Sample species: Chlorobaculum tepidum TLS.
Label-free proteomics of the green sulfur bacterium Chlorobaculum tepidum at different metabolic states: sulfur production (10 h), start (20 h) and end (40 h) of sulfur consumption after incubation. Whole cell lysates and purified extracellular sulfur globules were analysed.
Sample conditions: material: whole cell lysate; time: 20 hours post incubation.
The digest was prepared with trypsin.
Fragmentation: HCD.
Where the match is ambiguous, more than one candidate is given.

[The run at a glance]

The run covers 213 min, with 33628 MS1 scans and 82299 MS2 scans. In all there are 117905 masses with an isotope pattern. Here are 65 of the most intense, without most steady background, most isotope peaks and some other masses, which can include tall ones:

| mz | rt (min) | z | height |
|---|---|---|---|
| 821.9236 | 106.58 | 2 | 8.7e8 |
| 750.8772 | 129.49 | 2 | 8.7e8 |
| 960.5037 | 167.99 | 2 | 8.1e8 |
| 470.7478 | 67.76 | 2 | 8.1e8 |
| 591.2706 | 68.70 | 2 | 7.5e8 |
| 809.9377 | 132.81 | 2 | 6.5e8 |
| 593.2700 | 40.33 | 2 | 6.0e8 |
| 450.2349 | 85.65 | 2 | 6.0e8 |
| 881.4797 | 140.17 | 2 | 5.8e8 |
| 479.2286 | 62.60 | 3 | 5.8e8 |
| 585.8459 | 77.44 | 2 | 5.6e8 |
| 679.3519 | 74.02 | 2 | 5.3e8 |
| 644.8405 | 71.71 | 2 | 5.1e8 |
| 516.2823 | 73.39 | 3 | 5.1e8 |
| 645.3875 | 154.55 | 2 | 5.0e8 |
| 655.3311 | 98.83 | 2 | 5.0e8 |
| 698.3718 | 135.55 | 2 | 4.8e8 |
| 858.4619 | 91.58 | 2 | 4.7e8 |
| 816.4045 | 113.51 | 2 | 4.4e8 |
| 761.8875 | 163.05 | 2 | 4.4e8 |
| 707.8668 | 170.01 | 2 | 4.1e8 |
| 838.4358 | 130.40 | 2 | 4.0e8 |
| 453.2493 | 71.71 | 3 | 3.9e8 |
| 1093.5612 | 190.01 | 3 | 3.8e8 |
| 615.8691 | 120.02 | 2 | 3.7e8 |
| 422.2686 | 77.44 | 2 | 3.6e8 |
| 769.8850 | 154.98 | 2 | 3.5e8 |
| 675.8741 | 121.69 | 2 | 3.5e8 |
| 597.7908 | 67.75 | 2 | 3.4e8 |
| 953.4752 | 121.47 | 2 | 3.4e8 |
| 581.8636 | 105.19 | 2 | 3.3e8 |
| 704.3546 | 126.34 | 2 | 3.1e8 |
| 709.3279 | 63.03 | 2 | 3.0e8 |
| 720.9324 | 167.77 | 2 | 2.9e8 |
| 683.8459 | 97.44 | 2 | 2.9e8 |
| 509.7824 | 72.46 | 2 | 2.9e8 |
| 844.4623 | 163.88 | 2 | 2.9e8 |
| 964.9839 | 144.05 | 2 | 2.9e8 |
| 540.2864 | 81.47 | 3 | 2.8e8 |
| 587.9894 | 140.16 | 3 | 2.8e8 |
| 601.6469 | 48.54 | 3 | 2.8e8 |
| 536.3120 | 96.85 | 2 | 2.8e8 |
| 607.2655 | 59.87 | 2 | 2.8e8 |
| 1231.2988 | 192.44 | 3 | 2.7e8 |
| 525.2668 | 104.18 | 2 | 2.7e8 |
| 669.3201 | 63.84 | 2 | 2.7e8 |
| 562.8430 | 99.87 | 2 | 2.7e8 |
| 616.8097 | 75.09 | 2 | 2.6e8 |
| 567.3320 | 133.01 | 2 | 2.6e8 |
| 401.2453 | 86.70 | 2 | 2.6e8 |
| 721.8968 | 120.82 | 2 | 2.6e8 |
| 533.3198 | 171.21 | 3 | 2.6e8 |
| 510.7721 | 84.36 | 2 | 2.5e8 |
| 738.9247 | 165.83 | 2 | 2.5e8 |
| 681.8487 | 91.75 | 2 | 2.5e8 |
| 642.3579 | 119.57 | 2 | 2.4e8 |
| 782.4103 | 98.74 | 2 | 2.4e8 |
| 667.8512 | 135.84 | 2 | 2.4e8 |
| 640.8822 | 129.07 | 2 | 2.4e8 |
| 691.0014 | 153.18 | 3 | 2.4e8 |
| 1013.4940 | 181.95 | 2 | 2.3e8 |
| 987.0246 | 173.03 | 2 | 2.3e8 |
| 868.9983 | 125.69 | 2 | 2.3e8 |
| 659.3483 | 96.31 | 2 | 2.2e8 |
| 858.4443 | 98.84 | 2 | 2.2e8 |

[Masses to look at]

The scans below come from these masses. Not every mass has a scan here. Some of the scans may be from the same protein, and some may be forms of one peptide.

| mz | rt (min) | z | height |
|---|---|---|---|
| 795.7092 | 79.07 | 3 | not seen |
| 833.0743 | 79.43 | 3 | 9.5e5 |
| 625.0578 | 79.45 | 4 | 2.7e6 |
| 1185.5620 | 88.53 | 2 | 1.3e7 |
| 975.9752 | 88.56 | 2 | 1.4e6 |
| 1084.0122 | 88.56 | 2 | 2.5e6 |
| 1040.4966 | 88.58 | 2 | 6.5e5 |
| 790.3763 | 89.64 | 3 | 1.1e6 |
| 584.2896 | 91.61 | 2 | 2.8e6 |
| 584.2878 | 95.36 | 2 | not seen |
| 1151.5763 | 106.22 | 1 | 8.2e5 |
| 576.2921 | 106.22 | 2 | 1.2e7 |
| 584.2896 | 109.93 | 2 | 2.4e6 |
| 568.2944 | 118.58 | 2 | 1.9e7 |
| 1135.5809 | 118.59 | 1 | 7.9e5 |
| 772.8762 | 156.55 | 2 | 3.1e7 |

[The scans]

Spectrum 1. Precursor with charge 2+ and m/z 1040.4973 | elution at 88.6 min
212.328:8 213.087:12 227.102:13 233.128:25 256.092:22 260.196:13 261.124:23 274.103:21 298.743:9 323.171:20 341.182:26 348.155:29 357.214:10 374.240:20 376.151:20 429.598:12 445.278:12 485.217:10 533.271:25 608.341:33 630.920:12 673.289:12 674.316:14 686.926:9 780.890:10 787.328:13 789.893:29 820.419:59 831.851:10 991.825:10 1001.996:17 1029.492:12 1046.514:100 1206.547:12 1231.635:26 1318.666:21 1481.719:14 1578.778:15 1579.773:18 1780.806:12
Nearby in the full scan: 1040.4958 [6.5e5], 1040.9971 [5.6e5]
Assignments: 260.196: y2 +LK, 374.240: y3 +N, 445.278: y4 +A, 608.341: y5 +Y, 820.419: y7 +PD, 1046.514: y9 +PE, 1231.635: y11 +GK, 1318.666: y12 +S, 1481.719: y13 +Y, 1578.778: y14 +P, 789.893: y14++, 274.103: b3 +EGS, 357.214: y3-NH3, 1029.492: y9-NH3, 780.890: y14-H2O++, 256.092: b3-H2O, 213.087: internal-DP, 227.102: internal-PE, 233.128: internal-PY-CO, 261.124: internal-PY, 348.155: internal-PYS, 376.151: internal-DPY, 533.271: internal-PYSGK, 674.316: internal-PDYANL, 1579.773: y14 iso1
Top candidate: EGSIDPYSGKPEPDYANLK [99%]

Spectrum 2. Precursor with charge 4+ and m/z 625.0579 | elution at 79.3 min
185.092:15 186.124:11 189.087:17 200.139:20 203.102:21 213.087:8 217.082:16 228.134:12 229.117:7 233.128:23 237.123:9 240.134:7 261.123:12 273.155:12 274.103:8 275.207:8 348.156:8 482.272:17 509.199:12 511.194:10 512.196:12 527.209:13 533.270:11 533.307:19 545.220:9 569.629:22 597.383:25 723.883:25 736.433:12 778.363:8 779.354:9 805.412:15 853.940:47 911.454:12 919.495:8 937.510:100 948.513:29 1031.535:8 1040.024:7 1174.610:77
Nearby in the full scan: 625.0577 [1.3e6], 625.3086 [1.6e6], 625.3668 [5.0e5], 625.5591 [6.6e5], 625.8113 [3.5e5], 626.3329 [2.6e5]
Assignments: 275.207: y2 +KK, 736.433: y6, 948.513: y8 +PD, 1174.610: y10 +PE, 723.883: y13++ +SGK, 805.412: y14++ +Y, 853.940: y15++ +P, 569.629: y15+++, 911.454: y16++ +D, 1040.024: y19++ +GSI, 203.102: b2 +TT, 185.092: b2-H2O, 545.220: b6-H2O, 186.124: internal-GK, 189.087: internal-TS, 200.139: internal-NL-CO, 213.087: internal-DP, 217.082: internal-SE, 228.134: internal-NL, 229.117: internal-ID, 233.128: internal-PY-CO, 261.123: internal-PY, 273.155: internal-SGK, 274.103: internal-SEG, 348.156: internal-PYS, 533.270: internal-PYSGK
Top candidate: TTSEGSIDPYSGKPEPDYANLKK [90%]

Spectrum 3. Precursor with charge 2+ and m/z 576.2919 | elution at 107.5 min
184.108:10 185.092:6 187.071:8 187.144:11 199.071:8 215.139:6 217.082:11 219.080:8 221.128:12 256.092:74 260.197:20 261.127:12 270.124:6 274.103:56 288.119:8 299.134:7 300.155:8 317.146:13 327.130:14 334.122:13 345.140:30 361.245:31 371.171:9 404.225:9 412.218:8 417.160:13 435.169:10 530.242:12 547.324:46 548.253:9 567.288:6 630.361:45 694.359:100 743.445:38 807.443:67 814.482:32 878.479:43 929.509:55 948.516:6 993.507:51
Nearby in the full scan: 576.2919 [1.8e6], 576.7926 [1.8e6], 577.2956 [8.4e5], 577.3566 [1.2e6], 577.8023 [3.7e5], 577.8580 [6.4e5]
Assignments: 260.197: y2 +IK, 361.245: y3 +T, 547.324: y4 +W, 694.359: y5 +M[Oxidation], 807.443: y6 +I, 404.225: y6++, 878.479: y7 +A, 993.507: y8 +D, 274.103: b3 +GTD, 345.140: b4 +A, 630.361: y5-CH4SO, 743.445: y6-CH4SO, 814.482: y7-CH4SO, 929.509: y8-CH4SO, 256.092: b3-H2O, 327.130: b4-H2O, 317.146: a4, 567.288: parent-H2O++, 187.071: internal-DA, 187.144: internal-TI-CO, 199.071: internal-TD-H2O, 215.139: internal-TI, 217.082: internal-TD, 261.127: internal-IM[Oxidation], 288.119: internal-TDA, 300.155: internal-DAI, 334.122: internal-M[Oxidation]W, 417.160: internal-M[Oxidation]WT-H2O, 435.169: internal-M[Oxidation]WT, 548.253: internal-IM[Oxidation]WT
Top candidate: GTDAIM[Oxidation]WTIK [99%]

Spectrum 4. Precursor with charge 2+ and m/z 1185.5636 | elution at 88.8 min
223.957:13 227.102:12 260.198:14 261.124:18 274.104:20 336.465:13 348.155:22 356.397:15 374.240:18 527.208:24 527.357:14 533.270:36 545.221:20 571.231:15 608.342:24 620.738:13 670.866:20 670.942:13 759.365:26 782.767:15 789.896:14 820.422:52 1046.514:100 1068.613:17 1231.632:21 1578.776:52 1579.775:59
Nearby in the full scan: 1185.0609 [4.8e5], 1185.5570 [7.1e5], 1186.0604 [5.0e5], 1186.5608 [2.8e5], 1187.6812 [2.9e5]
Assignments: 260.198: y2 +LK, 374.240: y3 +N, 608.342: y5 +YA, 820.422: y7 +PD, 1046.514: y9 +PE, 1231.632: y11 +GK, 1578.776: y14 +PYS, 789.896: y14++, 545.221: b6-H2O, 227.102: internal-PE, 261.124: internal-PY, 274.104: internal-SEG, 348.155: internal-PYS, 533.270: internal-PYSGK, 1579.775: y14 iso1
Top candidate: TTSEGSIDPYSGKPEPDYANLK picked at isotope +1 [90%]

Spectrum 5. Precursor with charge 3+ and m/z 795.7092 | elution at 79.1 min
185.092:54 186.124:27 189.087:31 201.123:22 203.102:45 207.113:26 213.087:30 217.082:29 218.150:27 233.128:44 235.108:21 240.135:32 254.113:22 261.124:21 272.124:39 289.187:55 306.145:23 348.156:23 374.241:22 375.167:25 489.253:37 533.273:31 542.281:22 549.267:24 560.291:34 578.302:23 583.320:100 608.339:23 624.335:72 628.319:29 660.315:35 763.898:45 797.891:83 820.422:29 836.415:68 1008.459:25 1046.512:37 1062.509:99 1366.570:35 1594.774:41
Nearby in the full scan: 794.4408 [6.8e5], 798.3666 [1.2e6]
Assignments: 374.241: y3 +NLK, 608.339: y5 +YA, 836.415: y7 +P[Oxidation]D, 1062.509: y9 +PE, 1594.774: y14, 797.891: y14++, 203.102: b2 +TT, 185.092: b2-H2O, 272.124: b3-H2O, 348.156: internal-PYS, 533.273: internal-PYSGK
Top candidate: TTSEGSIDPYSGKPEP[Oxidation]DYANLK [25%] / TTSEGSIDPYSGKP[Oxidation]EPDYANLK [5%]

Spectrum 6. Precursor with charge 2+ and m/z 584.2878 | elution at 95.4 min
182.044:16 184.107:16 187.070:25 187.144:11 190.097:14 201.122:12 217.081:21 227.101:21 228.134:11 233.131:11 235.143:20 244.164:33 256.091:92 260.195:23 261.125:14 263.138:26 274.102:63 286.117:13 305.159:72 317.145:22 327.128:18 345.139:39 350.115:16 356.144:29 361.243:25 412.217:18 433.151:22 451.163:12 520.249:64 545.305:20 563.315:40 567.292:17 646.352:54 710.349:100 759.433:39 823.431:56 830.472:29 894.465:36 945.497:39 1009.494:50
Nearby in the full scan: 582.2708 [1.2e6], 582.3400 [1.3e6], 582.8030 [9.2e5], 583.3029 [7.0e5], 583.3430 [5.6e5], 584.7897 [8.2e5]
Compared with scan 3, this peptide measures about 15.99 Da heavier. Recurring here: scan 3's b3, b4, y2 and y3. Shifted by that mass, divided by the ion's charge: scan 3's y4 to 563.315, y5 to 710.349, y6 to 823.431, y6++ to 412.217, y7 to 894.465.
Assignments: 260.195: y2 +IK, 361.243: y3 +T, 563.315: y4 +W[Oxidation], 710.349: y5 +M[Oxidation], 823.431: y6 +I, 412.217: y6++, 894.465: y7 +A, 1009.494: y8 +D, 274.102: b3 +GTD, 345.139: b4 +A, 545.305: y4-H2O, 646.352: y5-CH4SO, 759.433: y6-CH4SO, 830.472: y7-CH4SO, 945.497: y8-CH4SO, 256.091: b3-H2O, 327.128: b4-H2O, 317.145: a4, 187.070: internal-DA, 217.081: internal-TD, 233.131: internal-IM[Oxidation]-CO, 261.125: internal-IM[Oxidation], 350.115: internal-M[Oxidation]W[Oxidation], 433.151: internal-M[Oxidation]W[Oxidation]T-H2O, 451.163: internal-M[Oxidation]W[Oxidation]T
Top candidate: GTDAIM[Oxidation]W[Oxidation]TIK [90%]

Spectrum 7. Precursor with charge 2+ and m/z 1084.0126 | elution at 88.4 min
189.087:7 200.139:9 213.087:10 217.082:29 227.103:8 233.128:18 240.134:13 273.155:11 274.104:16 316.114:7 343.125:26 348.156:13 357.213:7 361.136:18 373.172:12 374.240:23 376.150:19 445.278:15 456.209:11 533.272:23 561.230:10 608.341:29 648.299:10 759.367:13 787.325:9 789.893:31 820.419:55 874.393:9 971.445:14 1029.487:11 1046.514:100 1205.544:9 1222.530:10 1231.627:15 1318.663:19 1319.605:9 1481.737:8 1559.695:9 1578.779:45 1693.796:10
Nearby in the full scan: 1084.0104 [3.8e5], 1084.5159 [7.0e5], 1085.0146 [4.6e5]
Against scan 1, the neutral mass is about 87.03 Da heavier. The two peak together, so the shorter may have broken off the longer in the ion source. Recurring here: scan 1's y5, y7, y9, y11, y12, y13, y14 and y14++. Shifted by that mass: scan 1's b3 to 361.136 (b4 here).
Assignments: 374.240: y3 +NLK, 445.278: y4 +A, 608.341: y5 +Y, 820.419: y7 +PD, 1046.514: y9 +PE, 1231.627: y11 +GK, 1318.663: y12 +S, 1481.737: y13 +Y, 1578.779: y14 +P, 789.893: y14++, 1693.796: y15 +D, 217.082: b2 +SE, 274.104: b3 +G, 361.136: b4 +S, 1559.695: b15, 357.213: y3-NH3, 1029.487: y9-NH3, 343.125: b4-H2O, 456.209: b5-H2O, 189.087: a2, 213.087: internal-DP, 227.103: internal-PE, 273.155: internal-SGK, 348.156: internal-PYS, 373.172: internal-GSID, 376.150: internal-DPY, 533.272: internal-PYSGK, 561.230: internal-PDYAN
Top candidate: SEGSIDPYSGKPEPDYANLK [99%]

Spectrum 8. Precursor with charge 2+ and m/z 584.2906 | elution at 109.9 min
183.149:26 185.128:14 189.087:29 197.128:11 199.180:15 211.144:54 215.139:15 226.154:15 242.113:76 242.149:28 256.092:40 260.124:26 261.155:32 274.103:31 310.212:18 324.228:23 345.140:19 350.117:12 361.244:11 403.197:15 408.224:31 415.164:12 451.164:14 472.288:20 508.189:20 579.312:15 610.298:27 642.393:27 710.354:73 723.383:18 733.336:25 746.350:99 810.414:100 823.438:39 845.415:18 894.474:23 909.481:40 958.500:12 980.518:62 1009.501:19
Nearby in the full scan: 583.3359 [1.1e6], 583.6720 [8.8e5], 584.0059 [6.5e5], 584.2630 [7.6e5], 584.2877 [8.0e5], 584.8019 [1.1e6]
The same precursor as scan 6, but 15 min later. A modification may sit on another residue here, which would move the fragments between the two sites. The peaks in common include that scan's b3, b4, y3, y5, y6, y7 and y8.
Assignments: 361.244: y3 +TIK, 579.312: y4 +W[Dioxidation], 710.354: y5 +M, 823.438: y6 +I, 894.474: y7 +A, 1009.501: y8 +D, 274.103: b3 +GTD, 345.140: b4 +A, 256.092: b3-H2O, 451.164: internal-MW[Dioxidation]T
Top candidate: GTDAIMW[Dioxidation]TIK [90%]

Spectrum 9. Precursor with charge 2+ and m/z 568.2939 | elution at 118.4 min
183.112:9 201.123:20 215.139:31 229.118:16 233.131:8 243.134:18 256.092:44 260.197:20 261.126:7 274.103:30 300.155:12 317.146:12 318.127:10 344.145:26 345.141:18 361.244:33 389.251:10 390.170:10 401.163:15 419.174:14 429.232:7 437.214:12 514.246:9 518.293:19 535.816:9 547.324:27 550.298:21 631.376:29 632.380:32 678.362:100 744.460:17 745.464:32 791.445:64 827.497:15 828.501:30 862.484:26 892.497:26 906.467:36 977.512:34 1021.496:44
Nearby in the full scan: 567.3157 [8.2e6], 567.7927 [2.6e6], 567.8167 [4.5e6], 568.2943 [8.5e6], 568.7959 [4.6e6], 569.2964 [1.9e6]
Relative to scan 3, this peptide measures about 16.00 Da lighter. Recurring here: scan 3's b3, b4, y2, y3 and y4. Shifted by that mass: scan 3's y5 to 678.362, y6 to 791.445, y7 to 862.484, y8 to 977.512.
Assignments: 260.197: y2 +IK, 361.244: y3 +T, 547.324: y4 +W, 678.362: y5 +M, 791.445: y6 +I, 862.484: y7 +A, 977.512: y8 +D, 274.103: b3 +GTD, 345.141: b4 +A, 256.092: b3-H2O, 317.146: a4, 215.139: internal-TI, 300.155: internal-DAI, 318.127: internal-MW, 401.163: internal-MWT-H2O, 419.174: internal-MWT
Top candidate: GTDAIMWTIK [99%]
Probable co-eluting peptide: LEM[Oxidation]LLETLR, 2+, precursor 567.31. Ions: 243.134: b2, 389.251: y3, 390.170: b3, 518.293: y4, 631.376: y5, 744.460: y6

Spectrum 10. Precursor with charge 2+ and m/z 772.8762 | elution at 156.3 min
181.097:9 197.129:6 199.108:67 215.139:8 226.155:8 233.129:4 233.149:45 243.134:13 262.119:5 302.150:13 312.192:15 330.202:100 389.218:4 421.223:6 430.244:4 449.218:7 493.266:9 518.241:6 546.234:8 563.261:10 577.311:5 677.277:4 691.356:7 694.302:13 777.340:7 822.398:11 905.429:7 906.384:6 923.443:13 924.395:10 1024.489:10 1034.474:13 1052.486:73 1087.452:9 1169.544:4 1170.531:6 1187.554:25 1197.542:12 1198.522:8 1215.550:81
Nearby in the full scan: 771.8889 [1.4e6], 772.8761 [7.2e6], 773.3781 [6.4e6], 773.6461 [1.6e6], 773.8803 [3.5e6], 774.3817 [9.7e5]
Assignments: 233.149: y2 +TL, 330.202: y3 +P, 493.266: y4 +Y, 226.155: b2 +KP, 430.244: b4 +GF, 577.311: b5 +F, 691.356: b6 +N, 822.398: b7 +M, 923.443: b8 +T, 1052.486: b9 +E, 1215.550: b10 +Y, 215.139: y2-H2O, 312.192: y3-H2O, 905.429: b8-H2O, 1034.474: b9-H2O, 1197.542: b10-H2O, 1198.522: b10-NH3, 1024.489: a9, 1187.554: a10, 181.097: internal-PT-H2O, 199.108: internal-PT, 262.119: internal-FN, 302.150: internal-PGF, 449.218: internal-PGFF, 563.261: internal-PGFFN, 694.302: internal-PGFFNM
Top candidate: KPGFFNMTEYPTL [99%]

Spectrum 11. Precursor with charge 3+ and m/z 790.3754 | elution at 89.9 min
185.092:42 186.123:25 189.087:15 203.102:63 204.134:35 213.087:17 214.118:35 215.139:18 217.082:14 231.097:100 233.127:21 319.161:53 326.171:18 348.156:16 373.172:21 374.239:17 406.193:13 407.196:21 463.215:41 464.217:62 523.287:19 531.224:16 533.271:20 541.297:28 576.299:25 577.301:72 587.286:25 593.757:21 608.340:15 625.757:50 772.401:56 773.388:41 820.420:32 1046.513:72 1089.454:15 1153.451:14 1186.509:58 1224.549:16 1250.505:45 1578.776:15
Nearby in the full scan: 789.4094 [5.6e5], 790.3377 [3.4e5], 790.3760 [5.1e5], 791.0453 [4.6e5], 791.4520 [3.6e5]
Against scan 2, the neutral mass is about 128.10 Da lighter. Recurring here: that scan's b2. Moved by the same mass: that scan's y6 to 608.340 (y5 here), y8 to 820.420 (y7 here), y10 to 1046.513 (y9 here).
Assignments: 374.239: y3 +NLK, 608.340: y5 +YA, 820.420: y7 +PD, 1046.513: y9 +PE, 1578.776: y14, 203.102: b2 +TT, 185.092: b2-H2O
Top candidate: TTSEGSIDPYSGKPEPDYANLK [90%]

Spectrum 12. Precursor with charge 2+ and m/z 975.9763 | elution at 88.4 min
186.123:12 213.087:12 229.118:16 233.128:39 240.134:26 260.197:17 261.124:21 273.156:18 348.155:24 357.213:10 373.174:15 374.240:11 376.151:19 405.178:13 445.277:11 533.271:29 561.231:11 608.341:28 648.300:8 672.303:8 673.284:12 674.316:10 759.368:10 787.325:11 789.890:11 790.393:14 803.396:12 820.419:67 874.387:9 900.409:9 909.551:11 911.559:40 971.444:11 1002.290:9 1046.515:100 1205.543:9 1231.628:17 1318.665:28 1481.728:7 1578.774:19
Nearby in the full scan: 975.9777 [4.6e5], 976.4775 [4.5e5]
Against scan 1, this peptide measures about 129.04 Da lighter. The two peak together, so the shorter may have broken off the longer in the ion source. Shared peaks include that scan's y5, y7, y9, y11, y12, y13, y14 and y14++.
Assignments: 260.197: y2 +LK, 374.240: y3 +N, 445.277: y4 +A, 608.341: y5 +Y, 820.419: y7 +PD, 1046.515: y9 +PE, 1231.628: y11 +GK, 1318.665: y12 +S, 1481.728: y13 +Y, 1578.774: y14 +P, 789.890: y14++, 373.174: b4, 357.213: y3-NH3, 803.396: y7-NH3, 240.134: b3-H2O, 186.123: internal-GK, 213.087: internal-DP, 229.118: internal-ID, 233.128: internal-PY-CO, 261.124: internal-PY, 273.156: internal-SGK, 348.155: internal-PYS, 376.151: internal-DPY, 405.178: internal-PYSG, 533.271: internal-PYSGK, 561.231: internal-PDYAN, 673.284: internal-PEPDYA, 674.316: internal-PDYANL, 790.393: y14++ iso1
Top candidate: GSIDPYSGKPEPDYANLK [99%]

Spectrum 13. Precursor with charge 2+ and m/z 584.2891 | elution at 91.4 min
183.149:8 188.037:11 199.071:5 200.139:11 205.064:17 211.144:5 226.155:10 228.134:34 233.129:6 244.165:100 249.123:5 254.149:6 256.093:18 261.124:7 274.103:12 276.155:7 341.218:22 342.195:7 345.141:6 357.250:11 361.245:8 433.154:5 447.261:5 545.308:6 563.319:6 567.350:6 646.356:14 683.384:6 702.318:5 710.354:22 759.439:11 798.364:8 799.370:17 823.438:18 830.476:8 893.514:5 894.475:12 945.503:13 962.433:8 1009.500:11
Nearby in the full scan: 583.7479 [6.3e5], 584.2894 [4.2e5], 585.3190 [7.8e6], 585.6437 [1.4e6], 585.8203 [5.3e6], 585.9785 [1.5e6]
The same precursor as scan 6, but 4 min earlier. Shared peaks include scan 6's b3, b4, y3, y4, y5, y6, y7 and y8.
Assignments: 361.245: y3 +TIK, 563.319: y4 +W[Oxidation], 710.354: y5 +M[Oxidation], 823.438: y6 +I, 894.475: y7 +A, 1009.500: y8 +D, 274.103: b3 +GTD, 345.141: b4 +A, 545.308: y4-H2O, 646.356: y5-CH4SO, 759.439: y6-CH4SO, 830.476: y7-CH4SO, 945.503: y8-CH4SO, 256.093: b3-H2O
Top candidate: GTDAIM[Oxidation]W[Oxidation]TIK [90%]

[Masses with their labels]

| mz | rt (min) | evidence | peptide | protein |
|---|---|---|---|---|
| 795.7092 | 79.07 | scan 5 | TTSEGSIDPYSGKPEP[Oxidation]DYANLK (only a guess) | aspB, if the peptide is right |
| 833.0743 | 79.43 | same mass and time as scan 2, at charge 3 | TTSEGSIDPYSGKPEPDYANLKK | aspB |
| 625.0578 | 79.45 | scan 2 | TTSEGSIDPYSGKPEPDYANLKK | aspB |
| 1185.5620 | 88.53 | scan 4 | TTSEGSIDPYSGKPEPDYANLK picked at isotope +1 | aspB |
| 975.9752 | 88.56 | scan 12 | GSIDPYSGKPEPDYANLK | aspB |
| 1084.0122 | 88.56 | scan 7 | SEGSIDPYSGKPEPDYANLK | aspB |
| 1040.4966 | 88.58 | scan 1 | EGSIDPYSGKPEPDYANLK | aspB |
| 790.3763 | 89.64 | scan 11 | TTSEGSIDPYSGKPEPDYANLK | aspB |
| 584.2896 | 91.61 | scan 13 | GTDAIM[Oxidation]W[Oxidation]TIK | aspB |
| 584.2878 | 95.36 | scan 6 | GTDAIM[Oxidation]W[Oxidation]TIK | aspB |
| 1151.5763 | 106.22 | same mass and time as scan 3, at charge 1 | GTDAIM[Oxidation]WTIK | aspB |
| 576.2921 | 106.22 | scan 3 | GTDAIM[Oxidation]WTIK | aspB |
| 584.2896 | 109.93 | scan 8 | GTDAIMW[Dioxidation]TIK | aspB |
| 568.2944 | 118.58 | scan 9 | GTDAIMWTIK | aspB |
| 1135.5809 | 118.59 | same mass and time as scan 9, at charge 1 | GTDAIMWTIK | aspB |
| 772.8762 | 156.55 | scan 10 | KPGFFNMTEYPTL | aspB |

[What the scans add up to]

- Scans 1, 2, 3, 4, 6, 7, 8, 9, 10, 11, 12 and 13: 7 peptides of Adenylylsulfate reductase, beta subunit (aspB, Q8KE28). These scans cover residues 82-91 and 106-140 of its 140 residues. Scan 5 may belong here too.